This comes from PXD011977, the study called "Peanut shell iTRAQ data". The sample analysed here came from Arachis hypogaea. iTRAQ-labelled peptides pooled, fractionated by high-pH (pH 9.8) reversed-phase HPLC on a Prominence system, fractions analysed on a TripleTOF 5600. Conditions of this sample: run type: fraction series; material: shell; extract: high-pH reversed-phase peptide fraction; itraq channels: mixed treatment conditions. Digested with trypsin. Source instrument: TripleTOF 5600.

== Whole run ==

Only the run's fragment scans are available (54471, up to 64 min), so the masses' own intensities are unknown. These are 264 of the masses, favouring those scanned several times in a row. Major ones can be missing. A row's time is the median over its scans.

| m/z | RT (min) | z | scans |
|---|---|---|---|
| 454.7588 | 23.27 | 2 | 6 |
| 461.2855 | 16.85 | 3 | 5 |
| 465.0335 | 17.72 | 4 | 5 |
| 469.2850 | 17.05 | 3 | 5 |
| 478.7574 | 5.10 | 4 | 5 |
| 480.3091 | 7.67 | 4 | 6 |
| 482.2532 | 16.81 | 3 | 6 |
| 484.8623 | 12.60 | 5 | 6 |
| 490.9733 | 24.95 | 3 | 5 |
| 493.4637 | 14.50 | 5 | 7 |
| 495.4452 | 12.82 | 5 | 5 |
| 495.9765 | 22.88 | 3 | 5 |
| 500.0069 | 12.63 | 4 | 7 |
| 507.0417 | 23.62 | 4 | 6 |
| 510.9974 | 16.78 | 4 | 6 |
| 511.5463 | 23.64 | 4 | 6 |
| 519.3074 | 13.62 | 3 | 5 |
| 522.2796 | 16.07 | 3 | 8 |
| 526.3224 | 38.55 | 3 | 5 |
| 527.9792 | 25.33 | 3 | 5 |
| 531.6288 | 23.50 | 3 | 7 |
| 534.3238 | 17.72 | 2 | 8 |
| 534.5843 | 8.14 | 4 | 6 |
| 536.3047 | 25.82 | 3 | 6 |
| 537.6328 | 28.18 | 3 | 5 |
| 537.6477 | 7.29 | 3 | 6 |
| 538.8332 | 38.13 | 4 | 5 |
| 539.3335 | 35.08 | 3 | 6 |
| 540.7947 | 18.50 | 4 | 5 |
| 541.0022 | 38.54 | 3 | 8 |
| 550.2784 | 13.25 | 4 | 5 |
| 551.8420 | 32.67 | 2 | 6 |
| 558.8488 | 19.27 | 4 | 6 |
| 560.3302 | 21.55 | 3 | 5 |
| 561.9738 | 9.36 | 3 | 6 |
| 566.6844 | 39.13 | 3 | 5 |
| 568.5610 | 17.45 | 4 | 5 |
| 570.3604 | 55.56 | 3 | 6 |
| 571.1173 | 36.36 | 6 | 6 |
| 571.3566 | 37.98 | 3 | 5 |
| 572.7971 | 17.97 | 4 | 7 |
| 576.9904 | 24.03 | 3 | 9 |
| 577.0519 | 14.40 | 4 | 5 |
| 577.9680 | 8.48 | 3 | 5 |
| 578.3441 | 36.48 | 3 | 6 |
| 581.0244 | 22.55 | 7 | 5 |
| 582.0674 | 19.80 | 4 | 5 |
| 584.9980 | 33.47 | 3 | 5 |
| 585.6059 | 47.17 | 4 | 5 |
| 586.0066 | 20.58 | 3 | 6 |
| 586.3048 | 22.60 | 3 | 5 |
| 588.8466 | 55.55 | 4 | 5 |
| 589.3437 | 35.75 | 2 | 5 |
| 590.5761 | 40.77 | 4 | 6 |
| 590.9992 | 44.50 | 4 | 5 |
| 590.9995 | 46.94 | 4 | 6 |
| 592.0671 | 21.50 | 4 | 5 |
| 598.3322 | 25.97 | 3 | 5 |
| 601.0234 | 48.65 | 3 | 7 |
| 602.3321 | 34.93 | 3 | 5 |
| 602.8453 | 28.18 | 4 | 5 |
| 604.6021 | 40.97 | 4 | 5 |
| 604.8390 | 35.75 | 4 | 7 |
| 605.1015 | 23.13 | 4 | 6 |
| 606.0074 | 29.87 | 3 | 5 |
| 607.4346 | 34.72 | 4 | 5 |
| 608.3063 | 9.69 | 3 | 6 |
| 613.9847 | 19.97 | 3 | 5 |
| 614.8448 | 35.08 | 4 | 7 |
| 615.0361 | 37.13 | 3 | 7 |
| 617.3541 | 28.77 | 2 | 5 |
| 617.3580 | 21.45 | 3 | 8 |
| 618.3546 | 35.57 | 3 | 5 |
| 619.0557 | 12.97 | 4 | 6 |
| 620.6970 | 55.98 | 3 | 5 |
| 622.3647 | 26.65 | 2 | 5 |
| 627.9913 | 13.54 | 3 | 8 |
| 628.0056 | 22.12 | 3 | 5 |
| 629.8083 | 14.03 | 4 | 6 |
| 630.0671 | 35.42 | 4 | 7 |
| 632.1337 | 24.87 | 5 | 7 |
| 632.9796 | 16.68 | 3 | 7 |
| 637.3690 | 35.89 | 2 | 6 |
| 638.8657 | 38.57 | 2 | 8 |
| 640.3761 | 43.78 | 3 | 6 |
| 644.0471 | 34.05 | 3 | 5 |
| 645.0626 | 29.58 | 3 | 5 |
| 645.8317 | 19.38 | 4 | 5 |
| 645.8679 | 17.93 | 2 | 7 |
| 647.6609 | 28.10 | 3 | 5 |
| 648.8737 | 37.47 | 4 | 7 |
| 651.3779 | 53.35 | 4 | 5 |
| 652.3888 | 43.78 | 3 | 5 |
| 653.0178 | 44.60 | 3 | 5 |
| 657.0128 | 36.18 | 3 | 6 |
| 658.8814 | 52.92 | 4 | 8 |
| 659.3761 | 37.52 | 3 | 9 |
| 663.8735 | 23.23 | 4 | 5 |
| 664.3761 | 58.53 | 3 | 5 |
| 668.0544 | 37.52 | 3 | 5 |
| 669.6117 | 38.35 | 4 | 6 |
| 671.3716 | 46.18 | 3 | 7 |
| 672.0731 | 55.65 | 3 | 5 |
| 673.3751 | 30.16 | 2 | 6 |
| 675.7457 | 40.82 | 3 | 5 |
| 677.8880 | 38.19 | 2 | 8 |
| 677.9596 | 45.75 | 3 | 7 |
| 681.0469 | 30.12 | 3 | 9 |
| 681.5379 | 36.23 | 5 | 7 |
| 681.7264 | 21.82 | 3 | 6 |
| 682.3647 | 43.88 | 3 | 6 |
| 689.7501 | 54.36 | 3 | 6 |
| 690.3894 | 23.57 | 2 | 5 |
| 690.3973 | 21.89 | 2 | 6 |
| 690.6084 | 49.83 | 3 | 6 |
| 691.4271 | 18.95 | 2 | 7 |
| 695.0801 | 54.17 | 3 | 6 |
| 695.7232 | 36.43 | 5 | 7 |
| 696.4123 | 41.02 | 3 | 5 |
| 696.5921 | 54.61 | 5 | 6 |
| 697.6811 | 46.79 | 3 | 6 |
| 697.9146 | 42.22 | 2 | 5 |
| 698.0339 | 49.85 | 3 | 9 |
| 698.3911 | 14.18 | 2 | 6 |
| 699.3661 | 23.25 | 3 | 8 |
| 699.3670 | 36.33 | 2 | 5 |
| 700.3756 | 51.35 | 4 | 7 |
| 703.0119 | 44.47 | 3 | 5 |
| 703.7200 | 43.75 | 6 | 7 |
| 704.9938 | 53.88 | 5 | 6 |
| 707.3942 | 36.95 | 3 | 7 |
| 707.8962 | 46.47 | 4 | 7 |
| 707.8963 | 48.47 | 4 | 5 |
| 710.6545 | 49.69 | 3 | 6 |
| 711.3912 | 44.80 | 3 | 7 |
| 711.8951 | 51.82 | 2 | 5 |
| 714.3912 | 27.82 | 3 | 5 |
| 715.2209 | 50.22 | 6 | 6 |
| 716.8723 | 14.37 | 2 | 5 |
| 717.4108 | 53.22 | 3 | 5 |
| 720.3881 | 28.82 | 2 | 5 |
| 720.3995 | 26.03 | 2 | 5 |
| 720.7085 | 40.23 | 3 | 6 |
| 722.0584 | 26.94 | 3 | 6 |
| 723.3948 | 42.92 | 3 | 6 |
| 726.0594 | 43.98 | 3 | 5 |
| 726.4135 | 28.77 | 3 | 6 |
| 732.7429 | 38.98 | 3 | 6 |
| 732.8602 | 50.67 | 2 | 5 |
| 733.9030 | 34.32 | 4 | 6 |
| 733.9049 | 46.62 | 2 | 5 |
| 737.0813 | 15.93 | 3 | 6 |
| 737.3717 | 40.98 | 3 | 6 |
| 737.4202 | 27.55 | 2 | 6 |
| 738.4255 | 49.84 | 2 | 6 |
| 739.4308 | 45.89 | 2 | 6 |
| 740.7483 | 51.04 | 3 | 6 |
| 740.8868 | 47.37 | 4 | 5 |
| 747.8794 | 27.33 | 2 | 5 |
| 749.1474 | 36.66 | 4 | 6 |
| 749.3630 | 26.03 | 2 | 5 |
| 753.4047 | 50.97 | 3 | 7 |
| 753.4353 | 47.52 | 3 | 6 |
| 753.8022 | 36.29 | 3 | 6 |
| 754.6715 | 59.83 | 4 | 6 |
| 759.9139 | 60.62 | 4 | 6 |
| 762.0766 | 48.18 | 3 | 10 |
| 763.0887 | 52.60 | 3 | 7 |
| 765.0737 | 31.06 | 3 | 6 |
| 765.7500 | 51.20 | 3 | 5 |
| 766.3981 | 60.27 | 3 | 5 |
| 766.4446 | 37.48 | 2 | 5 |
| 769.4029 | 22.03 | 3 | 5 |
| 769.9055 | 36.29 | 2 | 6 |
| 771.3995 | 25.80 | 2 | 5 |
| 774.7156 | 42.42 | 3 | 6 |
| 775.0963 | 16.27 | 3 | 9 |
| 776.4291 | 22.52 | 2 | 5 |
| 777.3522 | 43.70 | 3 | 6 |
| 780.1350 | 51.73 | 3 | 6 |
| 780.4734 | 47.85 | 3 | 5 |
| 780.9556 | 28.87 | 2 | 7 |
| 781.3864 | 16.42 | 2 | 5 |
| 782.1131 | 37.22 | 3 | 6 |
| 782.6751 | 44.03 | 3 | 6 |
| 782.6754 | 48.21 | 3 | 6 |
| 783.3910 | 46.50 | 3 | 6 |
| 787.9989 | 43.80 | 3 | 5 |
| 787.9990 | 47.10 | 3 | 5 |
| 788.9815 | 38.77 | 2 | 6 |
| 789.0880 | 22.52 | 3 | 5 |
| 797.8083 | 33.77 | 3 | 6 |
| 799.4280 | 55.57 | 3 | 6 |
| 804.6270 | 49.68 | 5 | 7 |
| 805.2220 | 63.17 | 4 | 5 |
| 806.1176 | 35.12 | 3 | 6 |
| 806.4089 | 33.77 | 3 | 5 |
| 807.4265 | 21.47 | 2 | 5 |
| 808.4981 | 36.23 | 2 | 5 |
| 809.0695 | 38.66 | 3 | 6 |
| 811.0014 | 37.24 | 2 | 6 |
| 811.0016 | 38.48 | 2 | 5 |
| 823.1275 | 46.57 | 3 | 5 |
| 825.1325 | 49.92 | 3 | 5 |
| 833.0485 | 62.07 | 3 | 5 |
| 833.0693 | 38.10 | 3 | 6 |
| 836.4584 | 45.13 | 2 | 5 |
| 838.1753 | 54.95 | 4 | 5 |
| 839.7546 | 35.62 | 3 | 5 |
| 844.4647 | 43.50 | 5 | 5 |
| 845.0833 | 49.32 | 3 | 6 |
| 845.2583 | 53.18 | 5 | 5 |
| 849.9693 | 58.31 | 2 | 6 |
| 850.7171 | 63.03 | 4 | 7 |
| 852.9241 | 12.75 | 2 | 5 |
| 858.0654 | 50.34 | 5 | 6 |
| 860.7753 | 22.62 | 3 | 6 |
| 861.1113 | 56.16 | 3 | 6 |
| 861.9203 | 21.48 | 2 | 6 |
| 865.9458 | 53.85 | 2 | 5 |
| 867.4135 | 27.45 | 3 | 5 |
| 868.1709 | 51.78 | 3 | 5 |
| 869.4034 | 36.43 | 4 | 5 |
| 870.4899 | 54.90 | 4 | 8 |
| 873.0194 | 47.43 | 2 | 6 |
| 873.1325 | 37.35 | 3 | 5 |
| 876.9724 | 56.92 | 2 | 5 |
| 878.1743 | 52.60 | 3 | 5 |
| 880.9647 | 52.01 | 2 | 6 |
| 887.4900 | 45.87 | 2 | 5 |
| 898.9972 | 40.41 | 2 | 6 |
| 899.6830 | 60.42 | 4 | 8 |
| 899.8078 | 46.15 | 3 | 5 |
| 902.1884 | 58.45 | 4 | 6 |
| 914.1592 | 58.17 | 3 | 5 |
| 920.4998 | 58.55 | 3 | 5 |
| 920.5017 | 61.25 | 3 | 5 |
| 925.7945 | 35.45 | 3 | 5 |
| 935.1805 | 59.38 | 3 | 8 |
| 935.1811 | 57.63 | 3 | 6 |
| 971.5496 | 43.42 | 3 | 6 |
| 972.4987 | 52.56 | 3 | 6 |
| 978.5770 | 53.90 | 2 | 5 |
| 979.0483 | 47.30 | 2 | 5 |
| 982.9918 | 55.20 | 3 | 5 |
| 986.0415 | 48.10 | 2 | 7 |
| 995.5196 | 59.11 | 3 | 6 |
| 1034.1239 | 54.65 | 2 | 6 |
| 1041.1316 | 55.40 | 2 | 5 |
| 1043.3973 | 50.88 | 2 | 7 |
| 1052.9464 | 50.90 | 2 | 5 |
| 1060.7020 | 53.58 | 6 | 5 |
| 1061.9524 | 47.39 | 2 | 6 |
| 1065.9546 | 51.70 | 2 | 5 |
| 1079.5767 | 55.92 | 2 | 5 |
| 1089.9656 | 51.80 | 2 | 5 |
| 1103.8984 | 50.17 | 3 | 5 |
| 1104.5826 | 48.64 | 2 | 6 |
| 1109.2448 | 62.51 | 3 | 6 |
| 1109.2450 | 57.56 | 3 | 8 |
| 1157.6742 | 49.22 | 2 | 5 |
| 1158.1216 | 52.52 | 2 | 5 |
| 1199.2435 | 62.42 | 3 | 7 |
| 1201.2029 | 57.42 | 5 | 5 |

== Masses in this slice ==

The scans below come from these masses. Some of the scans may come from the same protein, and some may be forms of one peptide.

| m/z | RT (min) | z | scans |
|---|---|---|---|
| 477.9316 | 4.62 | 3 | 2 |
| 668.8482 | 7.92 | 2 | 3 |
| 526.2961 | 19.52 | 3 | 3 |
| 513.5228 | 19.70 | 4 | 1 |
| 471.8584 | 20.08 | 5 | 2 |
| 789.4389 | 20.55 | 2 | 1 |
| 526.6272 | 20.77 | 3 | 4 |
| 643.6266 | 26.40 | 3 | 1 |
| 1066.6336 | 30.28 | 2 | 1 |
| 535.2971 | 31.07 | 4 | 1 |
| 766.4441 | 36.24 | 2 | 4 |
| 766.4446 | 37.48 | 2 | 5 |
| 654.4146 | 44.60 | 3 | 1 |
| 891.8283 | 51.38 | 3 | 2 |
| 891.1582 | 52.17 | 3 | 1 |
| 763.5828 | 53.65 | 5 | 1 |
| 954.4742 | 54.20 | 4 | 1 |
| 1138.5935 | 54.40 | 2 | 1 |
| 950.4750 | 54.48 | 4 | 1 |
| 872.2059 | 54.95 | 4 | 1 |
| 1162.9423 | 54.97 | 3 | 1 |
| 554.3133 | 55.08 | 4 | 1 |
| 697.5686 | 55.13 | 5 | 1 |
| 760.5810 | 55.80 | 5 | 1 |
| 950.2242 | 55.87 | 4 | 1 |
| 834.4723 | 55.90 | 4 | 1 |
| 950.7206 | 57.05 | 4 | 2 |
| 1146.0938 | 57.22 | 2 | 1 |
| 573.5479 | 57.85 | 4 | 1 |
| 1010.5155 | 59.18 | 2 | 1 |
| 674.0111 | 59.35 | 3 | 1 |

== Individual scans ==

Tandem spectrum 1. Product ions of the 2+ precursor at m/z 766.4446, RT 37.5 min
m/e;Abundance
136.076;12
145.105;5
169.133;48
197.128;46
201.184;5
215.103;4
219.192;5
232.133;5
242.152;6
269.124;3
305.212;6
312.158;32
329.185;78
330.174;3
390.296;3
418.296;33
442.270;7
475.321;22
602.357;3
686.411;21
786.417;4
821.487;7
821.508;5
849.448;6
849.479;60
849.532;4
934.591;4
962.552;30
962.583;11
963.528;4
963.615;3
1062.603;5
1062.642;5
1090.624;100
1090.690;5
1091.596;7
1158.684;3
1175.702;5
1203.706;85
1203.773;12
Top candidate: [iTRAQ8plex]-LGPNYLQIPVN (70%) / [iTRAQ8plex]-LGPNYLQLPVN (30%)
Protein: Catalase (Ahy_A08g037744, A0A445BRP0)
Interpreted peaks for the leading candidate:
| m/z | ion |
|---|---|
| 232.133 | y2 |
| 329.185 | y3 |
| 442.270 | y4 |
| 418.296 | b1 |
| 475.321 | b2 |
| 686.411 | b4 |
| 849.479 | b5 |
| 962.552 | b6 |
| 1090.624 | b7 |
| 1203.706 | b8 |
| 215.103 | y2-NH3 |
| 312.158 | y3-NH3 |
| 390.296 | a1 |
| 821.487 | a5 |
| 169.133 | internal PV-CO |
| 197.128 | internal PV |
| 242.152 | internal LQ |
| 269.124 | internal GPN |
| 136.076 | Imm-Y |
| 305.212 | tag ion |

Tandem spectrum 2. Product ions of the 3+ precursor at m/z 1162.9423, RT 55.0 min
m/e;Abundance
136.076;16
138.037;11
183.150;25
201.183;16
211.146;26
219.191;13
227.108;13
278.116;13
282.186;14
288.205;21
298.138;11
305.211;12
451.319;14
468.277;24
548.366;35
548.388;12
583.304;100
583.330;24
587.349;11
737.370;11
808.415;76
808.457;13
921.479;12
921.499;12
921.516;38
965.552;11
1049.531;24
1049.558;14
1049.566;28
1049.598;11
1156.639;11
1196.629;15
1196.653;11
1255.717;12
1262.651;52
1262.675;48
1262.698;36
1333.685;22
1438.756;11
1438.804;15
Top candidate: [iTRAQ8plex]-NYLSQFVVAPDFDENDVEHWLLPK[iTRAQ8plex] at M+3 (40%) / [iTRAQ8plex]-ANPFTLPDAYM[Oxidation]ASQQRNQK[iTRAQ8plex]NLGEIR (10%) / [iTRAQ8plex]-NYLSQFVVAPDFDEN[Deamidated]DVEHWLLPK[iTRAQ8plex] at M+2 (10%) / [iTRAQ8plex]-N[Deamidated]YLSQFVVAPDFDENDVEHWLLPK[iTRAQ8plex] at M+2 (5%)
Protein: Glycylpeptide N-tetradecanoyltransferase (Ahy_A09g046049, A0A445BNR8), if the peptide is right
Interpreted peaks for the leading candidate:
| m/z | ion |
|---|---|
| 451.319 | y1 |
| 548.366 | y2 |
| 1156.639 | b7 |
| 1255.717 | b8 |
| 136.076 | Imm-Y |
| 305.211 | tag ion |

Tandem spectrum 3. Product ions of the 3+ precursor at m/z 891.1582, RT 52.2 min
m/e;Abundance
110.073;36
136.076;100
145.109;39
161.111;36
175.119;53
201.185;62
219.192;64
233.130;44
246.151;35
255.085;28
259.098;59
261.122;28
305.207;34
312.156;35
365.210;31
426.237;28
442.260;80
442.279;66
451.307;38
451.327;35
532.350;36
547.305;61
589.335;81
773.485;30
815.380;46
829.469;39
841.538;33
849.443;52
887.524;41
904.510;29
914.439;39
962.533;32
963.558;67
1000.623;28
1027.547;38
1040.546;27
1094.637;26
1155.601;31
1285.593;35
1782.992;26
Top candidate: [iTRAQ8plex]-NQILNLTTDNANILLQIDNAR (90%)
Protein: Keratin, type I cytoskeletal 10 (KRT10, P13645, Homo sapiens) (or a close relative), a common contaminant
Interpreted peaks:
| m/z | ion |
|---|---|
| 175.119 | y1 |
| 246.151 | y2 |
| 829.469 | y7 |
| 547.305 | b2 |
| 773.485 | b4 |
| 887.524 | b5 |
| 1000.623 | b6 |

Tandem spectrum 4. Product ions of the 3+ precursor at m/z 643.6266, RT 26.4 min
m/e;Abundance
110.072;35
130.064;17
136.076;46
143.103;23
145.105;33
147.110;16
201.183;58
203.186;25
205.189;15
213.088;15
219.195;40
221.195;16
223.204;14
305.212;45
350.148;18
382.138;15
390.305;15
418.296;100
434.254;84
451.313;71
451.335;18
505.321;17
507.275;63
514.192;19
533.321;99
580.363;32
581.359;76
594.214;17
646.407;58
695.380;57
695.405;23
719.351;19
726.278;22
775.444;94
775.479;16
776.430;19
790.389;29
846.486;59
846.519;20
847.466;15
Top candidate: [iTRAQ8plex]-LYFQTMDPDHEDN (45%)
Protein: Catalase (Ahy_A08g037744, A0A445BRP0), if the peptide is right
Interpreted peaks:
| m/z | ion |
|---|---|
| 514.192 | y4 |
| 726.278 | y6 |
| 418.296 | b1 |
| 581.359 | b2 |
| 390.305 | a1 |
| 350.148 | internal PDH |
| 382.138 | internal DHE |
| 594.214 | internal PDHED |
| 110.072 | Imm-H |
| 136.076 | Imm-Y |
| 305.212 | tag ion |

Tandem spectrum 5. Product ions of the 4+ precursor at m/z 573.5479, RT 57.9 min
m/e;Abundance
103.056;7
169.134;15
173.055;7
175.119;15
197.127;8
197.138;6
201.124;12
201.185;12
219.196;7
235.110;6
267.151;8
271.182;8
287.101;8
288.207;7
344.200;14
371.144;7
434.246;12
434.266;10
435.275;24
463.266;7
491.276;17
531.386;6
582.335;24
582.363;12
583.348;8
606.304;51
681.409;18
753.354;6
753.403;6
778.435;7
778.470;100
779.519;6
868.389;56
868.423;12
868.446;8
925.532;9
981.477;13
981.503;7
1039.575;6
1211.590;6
Top candidate: [iTRAQ8plex]-EGN[Deamidated]FDLVGN[Deamidated]NFPVFFIR (60%) / [iTRAQ8plex]-EGN[Deamidated]FDLVGNNFPVFFIR at M+1 (30%) / [iTRAQ8plex]-EGN[Deamidated]FDLVGNN[Deamidated]FPVFFIR (10%)
Protein: Catalase (Ahy_A08g037744, A0A445BRP0)
Interpreted peaks for the leading candidate:
| m/z | ion |
|---|---|
| 175.119 | y1 |
| 288.207 | y2 |
| 435.275 | y3 |
| 582.335 | y4 |
| 681.409 | y5 |
| 778.470 | y6 |
| 925.532 | y7 |
| 463.266 | y7++ |
| 1039.575 | y8 |
| 491.276 | b2 |
| 606.304 | b3 |
| 868.389 | b5 |
| 981.477 | b6 |
| 169.134 | internal PV-CO |
| 173.055 | internal GN[Deamidated] |
| 197.127 | internal PV |
| 287.101 | internal GN[Deamidated]N |
| 344.200 | internal FPV |

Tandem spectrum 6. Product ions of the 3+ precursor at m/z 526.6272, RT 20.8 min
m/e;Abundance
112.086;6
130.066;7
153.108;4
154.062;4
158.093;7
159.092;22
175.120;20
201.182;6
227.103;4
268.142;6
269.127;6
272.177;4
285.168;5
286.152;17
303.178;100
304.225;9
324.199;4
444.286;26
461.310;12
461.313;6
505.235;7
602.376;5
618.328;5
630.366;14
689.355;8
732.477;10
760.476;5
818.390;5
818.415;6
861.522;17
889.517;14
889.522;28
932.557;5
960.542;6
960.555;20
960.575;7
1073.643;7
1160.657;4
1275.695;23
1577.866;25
Top candidate: [iTRAQ8plex]-RWIEALSDQR (99%)
Protein: Catalase (Ahy_A08g037744, A0A445BRP0)
Interpreted peaks:
| m/z | ion |
|---|---|
| 175.120 | y1 |
| 303.178 | y2 |
| 505.235 | y4 |
| 618.328 | y5 |
| 689.355 | y6 |
| 818.390 | y7 |
| 461.313 | b1 |
| 324.199 | b2++ |
| 760.476 | b3 |
| 889.522 | b4 |
| 960.555 | b5 |
| 1073.643 | b6 |
| 1160.657 | b7 |
| 1275.695 | b8 |
| 158.093 | y1-NH3 |
| 285.168 | y2-H2O |
| 286.152 | y2-NH3 |
| 630.366 | b2-NH3 |
| 732.477 | a3 |
| 861.522 | a4 |
| 932.557 | a5 |
| 1577.866 | precursor |
| 112.086 | Imm-R-NH3 |
| 159.092 | Imm-W |

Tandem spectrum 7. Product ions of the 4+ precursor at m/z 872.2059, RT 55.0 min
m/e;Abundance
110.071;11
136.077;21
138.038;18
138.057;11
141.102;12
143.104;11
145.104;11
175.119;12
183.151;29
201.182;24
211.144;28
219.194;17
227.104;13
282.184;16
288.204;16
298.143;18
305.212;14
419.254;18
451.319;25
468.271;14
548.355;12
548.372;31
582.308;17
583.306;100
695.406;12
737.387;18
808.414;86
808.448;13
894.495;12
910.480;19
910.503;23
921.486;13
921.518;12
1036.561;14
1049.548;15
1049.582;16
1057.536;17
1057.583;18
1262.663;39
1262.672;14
Top candidate: [iTRAQ8plex]-NYLSQFVVAPDFDENDVEHWLLPK[iTRAQ8plex] at M+2 (35%) / [iTRAQ8plex]-NYLSQFVVAPDFDEN[Deamidated]DVEHWLLPK[iTRAQ8plex] at M+1 (20%)
Protein: Glycylpeptide N-tetradecanoyltransferase (Ahy_A09g046049, A0A445BNR8), if the peptide is right
Interpreted peaks for the leading candidate:
| m/z | ion |
|---|---|
| 451.319 | y1 |
| 548.372 | y2 |
| 419.254 | b1 |
| 582.308 | b2 |
| 695.406 | b3 |
| 910.503 | b5 |
| 110.071 | Imm-H |
| 136.077 | Imm-Y |
| 305.212 | tag ion |

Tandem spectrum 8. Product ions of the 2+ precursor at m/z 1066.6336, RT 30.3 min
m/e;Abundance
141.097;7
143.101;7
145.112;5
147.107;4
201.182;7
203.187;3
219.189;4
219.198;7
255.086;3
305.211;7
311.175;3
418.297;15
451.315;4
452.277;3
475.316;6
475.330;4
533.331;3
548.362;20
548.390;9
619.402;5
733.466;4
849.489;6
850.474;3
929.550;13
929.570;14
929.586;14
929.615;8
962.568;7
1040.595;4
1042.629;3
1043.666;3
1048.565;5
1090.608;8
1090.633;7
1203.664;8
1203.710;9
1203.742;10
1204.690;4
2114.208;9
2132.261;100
Top candidate: [iTRAQ8plex]-LGPNYLQIPVNAPK[iTRAQ8plex] (75%) / [iTRAQ8plex]-LGPNYLQLPVNAPK[iTRAQ8plex] (25%)
Protein: Catalase (Ahy_A08g037744, A0A445BRP0)
Interpreted peaks for the leading candidate:
| m/z | ion |
|---|---|
| 451.315 | y1 |
| 548.362 | y2 |
| 619.402 | y3 |
| 929.570 | y6 |
| 418.297 | b1 |
| 475.316 | b2 |
| 849.489 | b5 |
| 962.568 | b6 |
| 1090.608 | b7 |
| 1203.710 | b8 |
| 2132.261 | precursor |
| 305.211 | tag ion |

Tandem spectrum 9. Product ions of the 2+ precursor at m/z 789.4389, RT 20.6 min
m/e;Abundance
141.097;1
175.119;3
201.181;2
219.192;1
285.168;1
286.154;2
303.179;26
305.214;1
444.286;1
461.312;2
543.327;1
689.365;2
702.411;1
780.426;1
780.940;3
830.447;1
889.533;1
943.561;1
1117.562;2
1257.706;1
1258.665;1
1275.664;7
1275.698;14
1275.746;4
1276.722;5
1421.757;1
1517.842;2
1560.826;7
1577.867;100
The same neutral mass as scan 6, in a different charge state and at about the same time. Shared peaks include that scan's b1, b4, b8, y1, y2 and y6.
Top candidate: [iTRAQ8plex]-RWIEALSDQR (90%)
Protein: Catalase (Ahy_A08g037744, A0A445BRP0)
Interpreted peaks:
| m/z | ion |
|---|---|
| 175.119 | y1 |
| 303.179 | y2 |
| 689.365 | y6 |
| 1117.562 | y9 |
| 461.312 | b1 |
| 889.533 | b4 |
| 1275.698 | b8 |
| 285.168 | y2-H2O |
| 286.154 | y2-NH3 |
| 1257.706 | b8-H2O |
| 1258.665 | b8-NH3 |
| 780.426 | precursor-H2O++ |
| 780.940 | precursor-NH3++ |
| 1577.867 | precursor |
| 305.214 | tag ion |

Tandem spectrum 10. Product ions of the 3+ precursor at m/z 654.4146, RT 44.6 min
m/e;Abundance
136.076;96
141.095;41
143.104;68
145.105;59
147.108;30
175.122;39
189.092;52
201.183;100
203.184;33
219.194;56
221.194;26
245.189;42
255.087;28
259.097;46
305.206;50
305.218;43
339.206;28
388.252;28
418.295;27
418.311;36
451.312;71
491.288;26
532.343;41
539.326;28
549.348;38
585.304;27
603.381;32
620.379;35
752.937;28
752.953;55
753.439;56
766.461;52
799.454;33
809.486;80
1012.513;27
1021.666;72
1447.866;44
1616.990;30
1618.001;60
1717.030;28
Top candidate: [iTRAQ8plex]-NGLK[iTRAQ8plex]PSELGLVLL (98%)
Protein: Glycylpeptide N-tetradecanoyltransferase (Ahy_A09g046049, A0A445BNR8)
Interpreted peaks:
| m/z | ion |
|---|---|
| 245.189 | y2 |
| 1021.666 | b4 |
| 603.381 | b6++ |
| 1447.866 | b8 |
| 752.953 | b9++ |
| 1618.001 | b10 |
| 809.486 | b10++ |
| 1717.030 | b11 |

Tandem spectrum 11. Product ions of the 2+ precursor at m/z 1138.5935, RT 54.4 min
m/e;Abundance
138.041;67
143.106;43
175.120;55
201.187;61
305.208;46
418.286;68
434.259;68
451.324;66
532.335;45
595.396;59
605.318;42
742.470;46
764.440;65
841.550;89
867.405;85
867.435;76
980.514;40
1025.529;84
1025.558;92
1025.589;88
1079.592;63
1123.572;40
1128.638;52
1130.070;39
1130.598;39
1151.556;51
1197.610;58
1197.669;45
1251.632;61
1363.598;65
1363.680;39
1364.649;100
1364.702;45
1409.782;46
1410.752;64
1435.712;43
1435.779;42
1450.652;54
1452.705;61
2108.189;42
Top candidate: [iTRAQ8plex]-EGNFDLVGN[Deamidated]NFPVFFVR (98%)
Protein: a variant or close relative of Catalase (Ahy_A08g037744, A0A445BRP0)
Interpreted peaks:
| m/z | ion |
|---|---|
| 175.120 | y1 |
| 764.440 | y6 |
| 1025.558 | y8 |
| 1197.610 | y10 |
| 1409.782 | y12 |
| 434.259 | b1 |
| 605.318 | b3 |
| 867.405 | b5 |
| 980.514 | b6 |
| 1251.632 | b9 |
| 1123.572 | y9-NH3 |
| 1130.070 | precursor-NH3++ |

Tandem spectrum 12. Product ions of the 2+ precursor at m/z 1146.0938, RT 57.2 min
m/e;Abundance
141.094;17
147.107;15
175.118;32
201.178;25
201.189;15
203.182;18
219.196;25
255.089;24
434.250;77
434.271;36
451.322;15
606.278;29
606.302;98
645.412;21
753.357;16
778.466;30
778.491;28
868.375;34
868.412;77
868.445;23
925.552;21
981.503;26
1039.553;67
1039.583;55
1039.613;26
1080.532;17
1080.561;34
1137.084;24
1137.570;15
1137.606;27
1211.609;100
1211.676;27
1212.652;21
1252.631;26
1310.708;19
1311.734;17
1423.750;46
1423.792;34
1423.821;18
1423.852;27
Top candidate: [iTRAQ8plex]-EGN[Deamidated]FDLVGN[Deamidated]NFPVFFIR (85%) / [iTRAQ8plex]-EGN[Deamidated]FDLVGNN[Deamidated]FPVFFIR (10%)
Protein: Catalase (Ahy_A08g037744, A0A445BRP0)
Interpreted peaks for the leading candidate:
| m/z | ion |
|---|---|
| 175.118 | y1 |
| 778.466 | y6 |
| 925.552 | y7 |
| 1039.583 | y8 |
| 1211.609 | y10 |
| 1310.708 | y11 |
| 1423.792 | y12 |
| 434.250 | b1 |
| 606.302 | b3 |
| 868.412 | b5 |
| 981.503 | b6 |
| 1080.561 | b7 |
| 1137.570 | b8 |
| 1252.631 | b9 |
| 1137.084 | precursor-H2O++ |

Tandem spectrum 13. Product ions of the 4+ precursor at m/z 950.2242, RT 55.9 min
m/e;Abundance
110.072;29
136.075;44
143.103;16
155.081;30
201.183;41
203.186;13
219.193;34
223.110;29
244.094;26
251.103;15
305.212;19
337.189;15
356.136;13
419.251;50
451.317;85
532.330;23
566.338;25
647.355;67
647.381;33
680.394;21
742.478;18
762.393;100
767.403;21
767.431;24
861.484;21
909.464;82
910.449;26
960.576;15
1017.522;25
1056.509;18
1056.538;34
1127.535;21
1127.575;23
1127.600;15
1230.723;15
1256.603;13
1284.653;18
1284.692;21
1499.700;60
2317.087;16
Top candidate: [iTRAQ8plex]-NIDNFFAENEMLAFSMHVVPGISYSNDK[iTRAQ8plex] (90%)
Protein: Catalase (Ahy_A08g037744, A0A445BRP0)
Interpreted peaks:
| m/z | ion |
|---|---|
| 451.317 | y1 |
| 566.338 | y2 |
| 680.394 | y3 |
| 767.431 | y4 |
| 1017.522 | y6 |
| 1284.692 | y9 |
| 767.403 | y18+++ |
| 419.251 | b1 |
| 532.330 | b2 |
| 647.355 | b3 |
| 110.072 | Imm-H |
| 136.075 | Imm-Y |
| 305.212 | tag ion |

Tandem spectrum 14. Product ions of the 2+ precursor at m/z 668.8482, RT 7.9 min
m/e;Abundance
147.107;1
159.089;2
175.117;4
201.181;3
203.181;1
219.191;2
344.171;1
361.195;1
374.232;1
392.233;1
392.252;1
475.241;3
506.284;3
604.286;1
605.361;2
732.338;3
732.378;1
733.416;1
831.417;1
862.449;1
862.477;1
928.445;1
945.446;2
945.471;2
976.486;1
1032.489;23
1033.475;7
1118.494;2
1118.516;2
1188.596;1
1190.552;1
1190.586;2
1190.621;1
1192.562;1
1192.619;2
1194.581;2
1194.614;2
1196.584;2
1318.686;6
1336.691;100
Top candidate: [iTRAQ8plex]-SNVQENWR (99%)
Protein: Catalase (Ahy_A08g037744, A0A445BRP0)
Interpreted peaks:
| m/z | ion |
|---|---|
| 175.117 | y1 |
| 361.195 | y2 |
| 475.241 | y3 |
| 604.286 | y4 |
| 732.338 | y5 |
| 831.417 | y6 |
| 945.446 | y7 |
| 392.252 | b1 |
| 506.284 | b2 |
| 605.361 | b3 |
| 733.416 | b4 |
| 862.449 | b5 |
| 976.486 | b6 |
| 344.171 | y2-NH3 |
| 928.445 | y7-NH3 |
| 1336.691 | precursor |
| 159.089 | Imm-W |

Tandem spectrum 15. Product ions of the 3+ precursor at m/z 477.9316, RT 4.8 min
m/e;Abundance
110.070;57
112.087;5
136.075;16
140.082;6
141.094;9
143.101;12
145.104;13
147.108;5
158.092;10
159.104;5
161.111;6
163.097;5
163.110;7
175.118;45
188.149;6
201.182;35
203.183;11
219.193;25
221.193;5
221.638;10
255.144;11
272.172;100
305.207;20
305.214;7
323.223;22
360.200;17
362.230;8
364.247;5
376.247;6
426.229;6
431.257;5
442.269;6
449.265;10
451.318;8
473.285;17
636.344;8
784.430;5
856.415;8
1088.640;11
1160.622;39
Top candidate: [iTRAQ8plex]-GSPETIRDPR (65%) / [iTRAQ8plex]-GSPETLRDPR (25%)
Protein: Catalase (Ahy_A08g037744, A0A445BRP0)
Interpreted peaks for the leading candidate:
| m/z | ion |
|---|---|
| 175.118 | y1 |
| 272.172 | y2 |
| 362.230 | b1 |
| 449.265 | b2 |
| 1160.622 | b8 |
| 158.092 | y1-NH3 |
| 255.144 | y2-NH3 |
| 431.257 | b2-H2O |
| 112.087 | Imm-R-NH3 |
| 305.214 | tag ion |

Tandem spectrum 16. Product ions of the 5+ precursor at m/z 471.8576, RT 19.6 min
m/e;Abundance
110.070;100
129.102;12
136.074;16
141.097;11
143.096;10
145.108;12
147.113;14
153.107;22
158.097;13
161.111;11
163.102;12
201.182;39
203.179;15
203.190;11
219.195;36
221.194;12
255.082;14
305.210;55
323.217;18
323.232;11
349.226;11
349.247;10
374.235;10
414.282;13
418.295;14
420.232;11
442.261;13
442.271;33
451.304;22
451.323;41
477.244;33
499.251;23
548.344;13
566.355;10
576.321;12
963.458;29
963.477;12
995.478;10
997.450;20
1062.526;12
Top candidate: [iTRAQ8plex]-HMEGFGVHTYTLLNK[iTRAQ8plex] (90%)
Protein: Catalase (Ahy_A08g037744, A0A445BRP0)
Interpreted peaks:
| m/z | ion |
|---|---|
| 451.323 | y1 |
| 442.271 | b1 |
| 963.458 | b6 |
| 1062.526 | b7 |
| 548.344 | y2-NH3 |
| 414.282 | a1 |
| 110.070 | Imm-H |
| 136.074 | Imm-Y |
| 305.210 | tag ion |

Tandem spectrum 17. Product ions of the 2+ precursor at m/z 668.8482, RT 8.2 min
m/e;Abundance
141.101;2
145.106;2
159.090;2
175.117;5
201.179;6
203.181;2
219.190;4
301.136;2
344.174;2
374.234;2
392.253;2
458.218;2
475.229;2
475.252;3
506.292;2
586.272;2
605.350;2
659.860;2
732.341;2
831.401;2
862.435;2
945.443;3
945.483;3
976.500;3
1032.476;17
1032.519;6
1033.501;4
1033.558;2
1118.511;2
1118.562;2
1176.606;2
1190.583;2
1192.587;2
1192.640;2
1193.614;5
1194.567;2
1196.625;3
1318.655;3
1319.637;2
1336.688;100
Same precursor as scan 14 and at about the same time. Shared peaks include scan 14's b3, b5, b6, y1, y3, y5, y6 and y7.
Top candidate: [iTRAQ8plex]-SNVQENWR (90%)
Protein: Catalase (Ahy_A08g037744, A0A445BRP0)
Interpreted peaks:
| m/z | ion |
|---|---|
| 175.117 | y1 |
| 475.229 | y3 |
| 732.341 | y5 |
| 831.401 | y6 |
| 945.443 | y7 |
| 506.292 | b2 |
| 605.350 | b3 |
| 862.435 | b5 |
| 976.500 | b6 |
| 344.174 | y2-NH3 |
| 458.218 | y3-NH3 |
| 586.272 | y4-H2O |
| 159.090 | Imm-W |

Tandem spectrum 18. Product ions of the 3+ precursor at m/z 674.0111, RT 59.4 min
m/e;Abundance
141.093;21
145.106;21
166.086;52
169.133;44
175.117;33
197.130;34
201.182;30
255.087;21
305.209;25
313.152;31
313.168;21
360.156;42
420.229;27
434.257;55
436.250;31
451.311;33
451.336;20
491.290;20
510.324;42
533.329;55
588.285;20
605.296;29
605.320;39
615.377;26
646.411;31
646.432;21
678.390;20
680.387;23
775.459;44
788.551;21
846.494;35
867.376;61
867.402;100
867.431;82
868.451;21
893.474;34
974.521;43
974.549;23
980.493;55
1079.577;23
Compared with scan 11, this peptide measures about 256.16 Da lighter. Shared peaks include that scan's b1, b3, b5 and b6.
Top candidate: [iTRAQ8plex]-EGNFDLVGNNFPVFF (99%)
Protein: Catalase (Ahy_A08g037744, A0A445BRP0)
Interpreted peaks:
| m/z | ion |
|---|---|
| 166.086 | y1 |
| 313.152 | y2 |
| 434.257 | b1 |
| 605.320 | b3 |
| 867.402 | b5 |
| 980.493 | b6 |
| 1079.577 | b7 |
| 588.285 | b3-NH3 |

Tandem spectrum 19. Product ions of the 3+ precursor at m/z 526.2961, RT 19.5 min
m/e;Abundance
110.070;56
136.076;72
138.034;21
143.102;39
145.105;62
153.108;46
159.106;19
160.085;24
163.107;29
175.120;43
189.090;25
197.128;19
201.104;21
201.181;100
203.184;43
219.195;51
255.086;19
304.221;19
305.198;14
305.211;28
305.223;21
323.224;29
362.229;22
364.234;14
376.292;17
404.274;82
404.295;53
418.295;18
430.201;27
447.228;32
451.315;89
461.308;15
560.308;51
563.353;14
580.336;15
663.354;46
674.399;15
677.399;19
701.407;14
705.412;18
Top candidate: [iTRAQ8plex]-VPMSNALISGQR (90%)
Protein: Catalase (Ahy_A08g037744, A0A445BRP0)
Interpreted peaks:
| m/z | ion |
|---|---|
| 175.120 | y1 |
| 447.228 | y4 |
| 560.308 | y5 |
| 404.274 | b1 |
| 430.201 | y4-NH3 |
| 701.407 | b4-H2O |
| 376.292 | a1 |
| 305.211 | tag ion |

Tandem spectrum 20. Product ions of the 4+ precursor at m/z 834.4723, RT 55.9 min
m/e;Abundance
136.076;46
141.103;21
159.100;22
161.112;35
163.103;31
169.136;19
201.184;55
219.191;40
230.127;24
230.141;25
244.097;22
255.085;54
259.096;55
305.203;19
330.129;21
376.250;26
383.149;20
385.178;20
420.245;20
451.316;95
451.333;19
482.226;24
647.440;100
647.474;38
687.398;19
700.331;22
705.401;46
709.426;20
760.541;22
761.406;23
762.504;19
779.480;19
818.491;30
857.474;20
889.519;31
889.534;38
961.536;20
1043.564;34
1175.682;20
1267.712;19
Top candidate: [iTRAQ8plex]-AVETIASQAPVVNEVAIAAADSYLPVK[iTRAQ8plex] (90%)
Protein: Membrane insertase YidC/Oxa/ALB C-terminal domain-containing protein (Ahy_B03g063260, A0A444ZX59)
Interpreted peaks:
| m/z | ion |
|---|---|
| 451.316 | y1 |
| 647.440 | y3 |
| 1267.712 | y9 |
| 376.250 | b1 |
| 705.401 | b4 |
| 818.491 | b5 |
| 889.534 | b6 |
| 687.398 | b4-H2O |
| 136.076 | Imm-Y |

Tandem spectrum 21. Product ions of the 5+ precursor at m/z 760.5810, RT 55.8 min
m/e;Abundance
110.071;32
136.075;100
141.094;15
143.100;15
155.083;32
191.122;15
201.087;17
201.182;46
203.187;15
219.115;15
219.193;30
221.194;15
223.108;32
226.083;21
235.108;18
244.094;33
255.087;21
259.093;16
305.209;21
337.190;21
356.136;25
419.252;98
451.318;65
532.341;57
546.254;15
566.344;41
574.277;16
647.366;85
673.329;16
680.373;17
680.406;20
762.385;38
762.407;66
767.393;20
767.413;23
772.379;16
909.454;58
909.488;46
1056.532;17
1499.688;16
Compared with scan 13, the neutral mass is about 1.00 Da heavier. Recurring here: that scan's b1, b2, b3, y1, y2 and y18+++.
Top candidate: [iTRAQ8plex]-NIDN[Deamidated]FFAENEMLAFSMHVVPGISYSNDK[iTRAQ8plex] (90%)
Protein: Catalase (Ahy_A08g037744, A0A445BRP0)
Interpreted peaks:
| m/z | ion |
|---|---|
| 451.318 | y1 |
| 566.344 | y2 |
| 767.413 | y4 |
| 767.393 | y18+++ |
| 419.252 | b1 |
| 532.341 | b2 |
| 647.366 | b3 |
| 762.385 | b4 |
| 909.454 | b5 |
| 1056.532 | b6 |
| 1499.688 | b10 |
| 155.083 | internal PG |
| 201.087 | internal AE |
| 226.083 | internal EN-H2O |
| 235.108 | internal FS |
| 244.094 | internal EN |
| 356.136 | internal SMH |
| 110.071 | Imm-H |
| 136.075 | Imm-Y |
| 305.209 | tag ion |

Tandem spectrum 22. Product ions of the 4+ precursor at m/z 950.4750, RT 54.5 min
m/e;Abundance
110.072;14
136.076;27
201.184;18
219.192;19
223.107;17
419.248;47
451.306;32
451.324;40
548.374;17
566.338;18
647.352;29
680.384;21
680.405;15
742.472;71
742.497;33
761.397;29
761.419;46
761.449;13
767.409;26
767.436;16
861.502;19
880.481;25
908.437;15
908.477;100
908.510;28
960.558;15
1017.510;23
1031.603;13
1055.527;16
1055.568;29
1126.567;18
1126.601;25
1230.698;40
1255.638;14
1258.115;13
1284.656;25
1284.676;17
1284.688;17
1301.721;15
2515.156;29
Top candidate: [iTRAQ8plex]-NIDNFFAENEMLAFSMHVVPGISYSNDK[iTRAQ8plex] at M+1 (70%) / [iTRAQ8plex]-NIDNFFAEN[Deamidated]EMLAFSMHVVPGISYSNDK[iTRAQ8plex] (15%)
Protein: Catalase (Ahy_A08g037744, A0A445BRP0)
Interpreted peaks for the leading candidate:
| m/z | ion |
|---|---|
| 451.324 | y1 |
| 566.338 | y2 |
| 680.384 | y3 |
| 767.409 | y4 |
| 1017.510 | y6 |
| 1284.676 | y9 |
| 419.248 | b1 |
| 647.352 | b3 |
| 761.419 | b4 |
| 908.477 | b5 |
| 1055.527 | b6 |
| 1126.567 | b7 |
| 1255.638 | b8 |
| 880.481 | a5 |
| 110.072 | Imm-H |
| 136.076 | Imm-Y |

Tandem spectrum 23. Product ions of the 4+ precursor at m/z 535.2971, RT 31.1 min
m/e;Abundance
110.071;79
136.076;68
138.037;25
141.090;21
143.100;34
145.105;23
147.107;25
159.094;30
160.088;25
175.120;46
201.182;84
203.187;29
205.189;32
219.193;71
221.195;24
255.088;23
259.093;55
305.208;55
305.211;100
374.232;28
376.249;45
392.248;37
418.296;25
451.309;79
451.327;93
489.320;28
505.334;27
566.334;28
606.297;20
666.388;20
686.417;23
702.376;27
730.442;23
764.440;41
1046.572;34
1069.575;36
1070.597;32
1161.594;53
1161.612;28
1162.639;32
Top candidate: [iTRAQ8plex]-LRDEIDDIEHFK[iTRAQ8plex] (35%)
Protein: Wound-responsive family protein (Ahy_B08g093596, A0A444Y6E9), if the peptide is right
Interpreted peaks:
| m/z | ion |
|---|---|
| 451.327 | y1 |
| 418.296 | b1 |
| 1046.572 | b6 |
| 1161.612 | b7 |
| 702.376 | b9++ |
| 110.071 | Imm-H |

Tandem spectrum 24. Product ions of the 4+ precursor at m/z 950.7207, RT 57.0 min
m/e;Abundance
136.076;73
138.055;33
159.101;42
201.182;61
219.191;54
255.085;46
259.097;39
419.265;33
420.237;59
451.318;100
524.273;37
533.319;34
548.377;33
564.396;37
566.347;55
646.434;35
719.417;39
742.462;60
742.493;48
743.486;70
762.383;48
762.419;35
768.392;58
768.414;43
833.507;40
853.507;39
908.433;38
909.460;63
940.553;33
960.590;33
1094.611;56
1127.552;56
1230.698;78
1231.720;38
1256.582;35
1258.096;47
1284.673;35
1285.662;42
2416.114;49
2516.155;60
Relative to scan 21, this peptide measures about 0.99 Da heavier. Recurring here: scan 21's b4, b5, y1 and y2. Shifted by that mass: that scan's b1 to 420.237, b2 to 533.319, y4 to 768.414.
Top candidate: [iTRAQ8plex]-N[Deamidated]IDNFFAENEMLAFSMHVVPGISYSN[Deamidated]DK[iTRAQ8plex] (75%) / [iTRAQ8plex]-N[Deamidated]IDNFFAENEMLAFSMHVVPGISYSNDK[iTRAQ8plex] at M+1 (15%)
Protein: Catalase (Ahy_A08g037744, A0A445BRP0)
Interpreted peaks for the leading candidate:
| m/z | ion |
|---|---|
| 451.318 | y1 |
| 566.347 | y2 |
| 768.414 | y4 |
| 1285.662 | y9 |
| 420.237 | b1 |
| 533.319 | b2 |
| 762.383 | b4 |
| 909.460 | b5 |
| 1127.552 | b7 |
| 2416.114 | b18 |
| 1258.096 | b19++ |
| 136.076 | Imm-Y |

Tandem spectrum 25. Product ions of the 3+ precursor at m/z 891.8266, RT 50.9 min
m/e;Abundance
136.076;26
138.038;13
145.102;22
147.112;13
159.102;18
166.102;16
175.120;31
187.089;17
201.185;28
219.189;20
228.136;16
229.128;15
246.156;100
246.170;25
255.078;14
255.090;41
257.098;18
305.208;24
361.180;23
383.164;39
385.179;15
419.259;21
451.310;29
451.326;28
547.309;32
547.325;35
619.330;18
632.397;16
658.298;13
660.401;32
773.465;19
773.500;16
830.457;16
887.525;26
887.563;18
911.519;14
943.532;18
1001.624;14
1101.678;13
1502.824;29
Top candidate: [iTRAQ8plex]-NQILNLTTDNANILLQIDN[Deamidated]AR at M+1 (75%)
Protein: Keratin, type I cytoskeletal 10 (KRT10, P13645, Homo sapiens) (or a close relative), a common contaminant, if the peptide is right
Interpreted peaks:
| m/z | ion |
|---|---|
| 175.120 | y1 |
| 246.156 | y2 |
| 361.180 | y3 |
| 830.457 | y7 |
| 943.532 | y8 |
| 419.259 | b1 |
| 547.309 | b2 |
| 660.401 | b3 |
| 773.500 | b4 |
| 887.525 | b5 |
| 1101.678 | b7 |
| 1502.824 | b11 |
| 229.128 | y2-NH3 |
| 632.397 | a3 |

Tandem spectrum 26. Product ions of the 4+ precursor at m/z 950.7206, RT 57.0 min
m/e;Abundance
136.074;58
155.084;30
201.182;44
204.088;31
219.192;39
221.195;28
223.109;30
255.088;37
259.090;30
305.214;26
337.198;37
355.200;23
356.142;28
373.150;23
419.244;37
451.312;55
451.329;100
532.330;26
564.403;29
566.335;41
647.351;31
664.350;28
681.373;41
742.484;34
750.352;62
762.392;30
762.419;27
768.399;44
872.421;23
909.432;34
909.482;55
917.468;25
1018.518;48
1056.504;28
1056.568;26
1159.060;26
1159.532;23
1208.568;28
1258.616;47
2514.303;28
Relative to scan 21, this peptide measures about 0.98 Da heavier. Shared peaks include scan 21's b2, b4, y1 and y2. Moved by the same mass: scan 21's y4 to 768.399.
Top candidate: [iTRAQ8plex]-NIDN[Deamidated]FFAENEMLAFSMHVVPGISYSN[Deamidated]DK[iTRAQ8plex] (70%) / [iTRAQ8plex]-N[Deamidated]IDNFFAENEMLAFSMHVVPGISYSN[Deamidated]DK[iTRAQ8plex] (15%)
Protein: Catalase (Ahy_A08g037744, A0A445BRP0)
Interpreted peaks for the leading candidate:
| m/z | ion |
|---|---|
| 451.312 | y1 |
| 566.335 | y2 |
| 681.373 | y3 |
| 768.399 | y4 |
| 1018.518 | y6 |
| 532.330 | b2 |
| 762.392 | b4 |
| 1208.568 | b18++ |
| 664.350 | y3-NH3 |
| 136.074 | Imm-Y |
| 305.214 | tag ion |

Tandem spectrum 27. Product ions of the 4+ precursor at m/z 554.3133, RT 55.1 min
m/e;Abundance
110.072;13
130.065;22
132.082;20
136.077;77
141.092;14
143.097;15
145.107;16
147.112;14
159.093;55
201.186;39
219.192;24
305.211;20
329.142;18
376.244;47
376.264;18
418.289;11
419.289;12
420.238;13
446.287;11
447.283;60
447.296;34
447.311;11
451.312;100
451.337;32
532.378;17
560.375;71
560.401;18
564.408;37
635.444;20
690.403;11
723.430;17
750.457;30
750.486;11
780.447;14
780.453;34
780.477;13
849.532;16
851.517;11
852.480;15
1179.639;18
Top candidate: [iTRAQ8plex]-AALYGAAEQWVDALK[iTRAQ8plex] (99%)
Protein: Prostaglandin E synthase 2 (Ahy_A07g034715, A0A445CCL8)
Interpreted peaks:
| m/z | ion |
|---|---|
| 451.312 | y1 |
| 564.408 | y2 |
| 635.444 | y3 |
| 750.457 | y4 |
| 849.532 | y5 |
| 376.244 | b1 |
| 447.283 | b2 |
| 560.375 | b3 |
| 723.430 | b4 |
| 780.453 | b5 |
| 1179.639 | b9 |
| 419.289 | a2 |
| 532.378 | a3 |
| 329.142 | internal AEQ |
| 136.077 | Imm-Y |
| 159.093 | Imm-W |
| 305.211 | tag ion |

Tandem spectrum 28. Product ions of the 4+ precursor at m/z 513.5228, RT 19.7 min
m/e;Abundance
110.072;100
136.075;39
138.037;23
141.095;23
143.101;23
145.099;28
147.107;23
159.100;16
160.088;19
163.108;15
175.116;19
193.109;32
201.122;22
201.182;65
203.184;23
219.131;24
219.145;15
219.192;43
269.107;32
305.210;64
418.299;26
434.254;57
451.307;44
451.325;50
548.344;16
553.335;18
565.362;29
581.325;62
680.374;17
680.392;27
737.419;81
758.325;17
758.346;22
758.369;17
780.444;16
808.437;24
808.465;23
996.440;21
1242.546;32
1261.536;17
Top candidate: HMEGFGVHTYTLLNK[iTRAQ8plex] (75%)
Protein: Catalase (Ahy_A08g037744, A0A445BRP0), if the peptide is right
Interpreted peaks:
| m/z | ion |
|---|---|
| 451.325 | y1 |
| 565.362 | y2 |
| 269.107 | b2 |
| 758.325 | b7 |
| 996.440 | b9 |
| 548.344 | y2-NH3 |
| 1242.546 | b11-H2O |
| 110.072 | Imm-H |
| 136.075 | Imm-Y |

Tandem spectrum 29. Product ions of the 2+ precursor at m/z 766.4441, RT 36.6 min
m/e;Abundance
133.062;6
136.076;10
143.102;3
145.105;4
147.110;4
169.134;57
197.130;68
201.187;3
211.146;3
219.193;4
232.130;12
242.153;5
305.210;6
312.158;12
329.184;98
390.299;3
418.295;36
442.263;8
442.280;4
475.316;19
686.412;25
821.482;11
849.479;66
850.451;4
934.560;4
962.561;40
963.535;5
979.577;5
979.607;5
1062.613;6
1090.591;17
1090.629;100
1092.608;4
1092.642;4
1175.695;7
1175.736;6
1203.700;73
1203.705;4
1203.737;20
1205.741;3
Top candidate: [iTRAQ8plex]-LGPNYLQIPVN (70%) / [iTRAQ8plex]-LGPNYLQLPVN (30%)
Protein: Catalase (Ahy_A08g037744, A0A445BRP0)
Interpreted peaks for the leading candidate:
| m/z | ion |
|---|---|
| 133.062 | y1 |
| 232.130 | y2 |
| 329.184 | y3 |
| 442.263 | y4 |
| 418.295 | b1 |
| 475.316 | b2 |
| 686.412 | b4 |
| 849.479 | b5 |
| 962.561 | b6 |
| 1090.629 | b7 |
| 1203.705 | b8 |
| 312.158 | y3-NH3 |
| 390.299 | a1 |
| 821.482 | a5 |
| 169.134 | internal PV-CO |
| 197.130 | internal PV |
| 211.146 | internal IP |
| 136.076 | Imm-Y |
| 305.210 | tag ion |

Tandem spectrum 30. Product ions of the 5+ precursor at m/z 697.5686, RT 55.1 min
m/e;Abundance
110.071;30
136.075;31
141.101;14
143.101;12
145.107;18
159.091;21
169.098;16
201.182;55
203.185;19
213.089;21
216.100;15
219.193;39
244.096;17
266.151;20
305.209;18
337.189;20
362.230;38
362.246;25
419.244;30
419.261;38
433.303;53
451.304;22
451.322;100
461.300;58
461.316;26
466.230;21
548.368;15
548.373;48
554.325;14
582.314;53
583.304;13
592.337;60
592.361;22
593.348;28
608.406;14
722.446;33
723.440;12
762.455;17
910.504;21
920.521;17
Top candidate: [iTRAQ8plex]-NYLSQFVVAPDFDENDVEHWLLPK[iTRAQ8plex] (60%)
Protein: Glycylpeptide N-tetradecanoyltransferase (Ahy_A09g046049, A0A445BNR8), if the peptide is right
Interpreted peaks:
| m/z | ion |
|---|---|
| 451.322 | y1 |
| 548.373 | y2 |
| 419.261 | b1 |
| 582.314 | b2 |
| 910.504 | b5 |
| 554.325 | a2 |
| 110.071 | Imm-H |
| 136.075 | Imm-Y |
| 159.091 | Imm-W |

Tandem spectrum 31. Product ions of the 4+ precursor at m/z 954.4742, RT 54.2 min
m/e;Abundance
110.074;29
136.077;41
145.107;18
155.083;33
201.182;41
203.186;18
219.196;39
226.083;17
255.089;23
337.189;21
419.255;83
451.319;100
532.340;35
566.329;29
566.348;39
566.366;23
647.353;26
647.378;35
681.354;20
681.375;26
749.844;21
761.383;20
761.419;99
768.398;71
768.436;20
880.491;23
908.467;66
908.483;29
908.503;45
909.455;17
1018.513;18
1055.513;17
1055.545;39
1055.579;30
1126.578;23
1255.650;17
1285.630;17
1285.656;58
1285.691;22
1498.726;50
Relative to scan 21, this peptide measures about 16.00 Da heavier. The peaks in common include scan 21's b1, b2, b3, y1 and y2.
Top candidate: [iTRAQ8plex]-NIDNFFAENEMLAFSM[Oxidation]HVVPGISYSN[Deamidated]DK[iTRAQ8plex] (55%) / [iTRAQ8plex]-NIDNFFAENEM[Oxidation]LAFSMHVVPGISYSN[Deamidated]DK[iTRAQ8plex] (35%) / [iTRAQ8plex]-NIDNFFAENEMLAFSMH[Oxidation]VVPGISYSN[Deamidated]DK[iTRAQ8plex] (5%)
Protein: Catalase (Ahy_A08g037744, A0A445BRP0)
Interpreted peaks for the leading candidate:
| m/z | ion |
|---|---|
| 451.319 | y1 |
| 566.348 | y2 |
| 681.375 | y3 |
| 768.398 | y4 |
| 1018.513 | y6 |
| 1285.656 | y9 |
| 419.255 | b1 |
| 532.340 | b2 |
| 647.378 | b3 |
| 761.419 | b4 |
| 908.483 | b5 |
| 1055.545 | b6 |
| 1126.578 | b7 |
| 1255.650 | b8 |
| 1498.726 | b10 |
| 880.491 | a5 |
| 155.083 | internal PG |
| 110.074 | Imm-H |
| 136.077 | Imm-Y |

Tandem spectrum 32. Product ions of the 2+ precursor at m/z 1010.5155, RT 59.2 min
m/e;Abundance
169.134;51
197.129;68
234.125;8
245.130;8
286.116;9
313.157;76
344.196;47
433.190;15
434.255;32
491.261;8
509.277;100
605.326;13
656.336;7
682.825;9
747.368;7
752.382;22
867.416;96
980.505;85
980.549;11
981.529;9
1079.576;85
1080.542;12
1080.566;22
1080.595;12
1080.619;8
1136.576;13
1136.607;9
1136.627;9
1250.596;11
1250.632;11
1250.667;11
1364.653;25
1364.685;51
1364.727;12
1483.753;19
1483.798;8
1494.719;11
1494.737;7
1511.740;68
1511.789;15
Same neutral mass as scan 18, at another charge and at about the same time. The peaks in common include that scan's b1, b3, b5, b6, b7 and y2.
Top candidate: [iTRAQ8plex]-EGNFDLVGNNFPVFF (99%)
Protein: Catalase (Ahy_A08g037744, A0A445BRP0)
Interpreted peaks:
| m/z | ion |
|---|---|
| 313.157 | y2 |
| 509.277 | y4 |
| 656.336 | y5 |
| 434.255 | b1 |
| 605.326 | b3 |
| 752.382 | b4 |
| 867.416 | b5 |
| 980.505 | b6 |
| 1079.576 | b7 |
| 1136.576 | b8 |
| 1250.632 | b9 |
| 1364.685 | b10 |
| 1511.740 | b11 |
| 1494.719 | b11-NH3 |
| 1483.753 | a11 |
| 169.134 | internal PV-CO |
| 197.129 | internal PV |
| 245.130 | internal FP |
| 286.116 | internal GNN |
| 344.196 | internal FPV |

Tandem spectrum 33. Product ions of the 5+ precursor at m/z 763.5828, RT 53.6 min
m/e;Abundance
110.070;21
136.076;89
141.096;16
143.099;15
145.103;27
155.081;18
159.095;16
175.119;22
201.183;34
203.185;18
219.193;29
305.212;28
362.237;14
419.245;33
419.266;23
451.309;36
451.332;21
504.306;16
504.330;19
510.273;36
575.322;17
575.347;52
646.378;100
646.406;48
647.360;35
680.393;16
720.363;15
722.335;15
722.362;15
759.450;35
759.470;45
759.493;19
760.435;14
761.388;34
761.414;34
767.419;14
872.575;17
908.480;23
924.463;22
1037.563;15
Top candidate: [iTRAQ8plex]-NIDNFFAENEM[Oxidation]LAFSMHVVPGISYSNDK[iTRAQ8plex] (30%) / [iTRAQ8plex]-NIDNFFAENEMLAFSM[Oxidation]HVVPGISYSNDK[iTRAQ8plex] (30%)
Protein: Catalase (Ahy_A08g037744, A0A445BRP0), if the peptide is right
Interpreted peaks for the leading candidate:
| m/z | ion |
|---|---|
| 451.309 | y1 |
| 680.393 | y3 |
| 767.419 | y4 |
| 647.360 | b3 |
| 761.414 | b4 |
| 908.480 | b5 |
| 110.070 | Imm-H |
| 136.076 | Imm-Y |
| 305.212 | tag ion |

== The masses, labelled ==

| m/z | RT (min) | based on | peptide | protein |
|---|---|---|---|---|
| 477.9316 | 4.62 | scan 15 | [iTRAQ8plex]-GSPETIRDPR (I or L uncertain) | Catalase (A0A445BRP0) |
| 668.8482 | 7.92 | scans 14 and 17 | [iTRAQ8plex]-SNVQENWR | Catalase (A0A445BRP0) |
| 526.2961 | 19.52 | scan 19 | [iTRAQ8plex]-VPMSNALISGQR | Catalase (A0A445BRP0) |
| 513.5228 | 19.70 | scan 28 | HMEGFGVHTYTLLNK[iTRAQ8plex] (uncertain) | Catalase (A0A445BRP0), if the peptide is right |
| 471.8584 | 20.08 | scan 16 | [iTRAQ8plex]-HMEGFGVHTYTLLNK[iTRAQ8plex] | Catalase (A0A445BRP0) |
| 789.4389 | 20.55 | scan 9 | [iTRAQ8plex]-RWIEALSDQR | Catalase (A0A445BRP0) |
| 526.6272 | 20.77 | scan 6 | [iTRAQ8plex]-RWIEALSDQR | Catalase (A0A445BRP0) |
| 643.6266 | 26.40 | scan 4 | [iTRAQ8plex]-LYFQTMDPDHEDN (only a guess) | Catalase (A0A445BRP0), if the peptide is right |
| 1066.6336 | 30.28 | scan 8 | [iTRAQ8plex]-LGPNYLQIPVNAPK[iTRAQ8plex] (I or L uncertain) | Catalase (A0A445BRP0) |
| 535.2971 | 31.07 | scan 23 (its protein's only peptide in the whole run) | [iTRAQ8plex]-LRDEIDDIEHFK[iTRAQ8plex] (only a guess) | Wound-responsive family protein (A0A444Y6E9), if the peptide is right (rests on one peptide) |
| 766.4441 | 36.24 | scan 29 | [iTRAQ8plex]-LGPNYLQIPVN (I or L uncertain) | Catalase (A0A445BRP0) |
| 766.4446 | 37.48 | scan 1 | [iTRAQ8plex]-LGPNYLQIPVN (I or L uncertain) | Catalase (A0A445BRP0) |
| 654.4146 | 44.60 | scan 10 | [iTRAQ8plex]-NGLK[iTRAQ8plex]PSELGLVLL | Glycylpeptide N-tetradecanoyltransferase (A0A445BNR8) |
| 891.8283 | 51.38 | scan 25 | [iTRAQ8plex]-NQILNLTTDNANILLQIDN[Deamidated]AR at M+1 (uncertain) | KRT10 of Homo sapiens (or a close relative), a contaminant, if the peptide is right |
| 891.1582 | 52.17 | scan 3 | [iTRAQ8plex]-NQILNLTTDNANILLQIDNAR | KRT10 of Homo sapiens (or a close relative), a contaminant |
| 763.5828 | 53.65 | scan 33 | [iTRAQ8plex]-NIDNFFAENEM[Oxidation]LAFSMHVVPGISYSNDK[iTRAQ8plex] (only a guess) | Catalase (A0A445BRP0), if the peptide is right |
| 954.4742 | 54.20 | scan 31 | [iTRAQ8plex]-NIDNFFAENEMLAFSM[Oxidation]HVVPGISYSN[Deamidated]DK[iTRAQ8plex] (site uncertain) | Catalase (A0A445BRP0) |
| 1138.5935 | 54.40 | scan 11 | [iTRAQ8plex]-EGNFDLVGN[Deamidated]NFPVFFVR | a variant or close relative of Catalase (A0A445BRP0) |
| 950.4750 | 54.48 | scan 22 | [iTRAQ8plex]-NIDNFFAENEMLAFSMHVVPGISYSNDK[iTRAQ8plex] at M+1 (uncertain) | Catalase (A0A445BRP0) |
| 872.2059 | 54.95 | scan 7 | [iTRAQ8plex]-NYLSQFVVAPDFDENDVEHWLLPK[iTRAQ8plex] at M+2 (only a guess) | Glycylpeptide N-tetradecanoyltransferase (A0A445BNR8), if the peptide is right |
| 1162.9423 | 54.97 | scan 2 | [iTRAQ8plex]-NYLSQFVVAPDFDENDVEHWLLPK[iTRAQ8plex] at M+3 (only a guess) | Glycylpeptide N-tetradecanoyltransferase (A0A445BNR8), if the peptide is right |
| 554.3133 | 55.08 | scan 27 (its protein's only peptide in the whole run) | [iTRAQ8plex]-AALYGAAEQWVDALK[iTRAQ8plex] | Prostaglandin E synthase 2 (A0A445CCL8) (rests on one peptide) |
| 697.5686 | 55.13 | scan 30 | [iTRAQ8plex]-NYLSQFVVAPDFDENDVEHWLLPK[iTRAQ8plex] (uncertain) | Glycylpeptide N-tetradecanoyltransferase (A0A445BNR8), if the peptide is right |
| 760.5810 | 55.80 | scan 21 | [iTRAQ8plex]-NIDN[Deamidated]FFAENEMLAFSMHVVPGISYSNDK[iTRAQ8plex] | Catalase (A0A445BRP0) |
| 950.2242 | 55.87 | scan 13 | [iTRAQ8plex]-NIDNFFAENEMLAFSMHVVPGISYSNDK[iTRAQ8plex] | Catalase (A0A445BRP0) |
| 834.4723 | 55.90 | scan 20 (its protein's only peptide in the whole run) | [iTRAQ8plex]-AVETIASQAPVVNEVAIAAADSYLPVK[iTRAQ8plex] | Membrane insertase YidC/Oxa/ALB C-terminal domain-containing protein (A0A444ZX59) (rests on one peptide) |
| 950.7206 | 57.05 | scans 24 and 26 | [iTRAQ8plex]-N[Deamidated]IDNFFAENEMLAFSMHVVPGISYSN[Deamidated]DK[iTRAQ8plex] (uncertain) | Catalase (A0A445BRP0) |
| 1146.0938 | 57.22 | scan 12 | [iTRAQ8plex]-EGN[Deamidated]FDLVGN[Deamidated]NFPVFFIR (site uncertain) | Catalase (A0A445BRP0) |
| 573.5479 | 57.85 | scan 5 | [iTRAQ8plex]-EGN[Deamidated]FDLVGN[Deamidated]NFPVFFIR (modification uncertain) | Catalase (A0A445BRP0) |
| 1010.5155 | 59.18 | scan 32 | [iTRAQ8plex]-EGNFDLVGNNFPVFF | Catalase (A0A445BRP0) |
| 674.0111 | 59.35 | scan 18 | [iTRAQ8plex]-EGNFDLVGNNFPVFF | Catalase (A0A445BRP0) |

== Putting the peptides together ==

- Scans 1, 5, 6, 8, 9, 11, 12, 13, 14, 15, 16, 17, 18, 19, 21, 22, 24, 26, 29, 31 and 32: 11 peptides of Catalase (Ahy_A08g037744, A0A445BRP0) or of its close relatives. Scans 4, 28 and 33 may belong here too.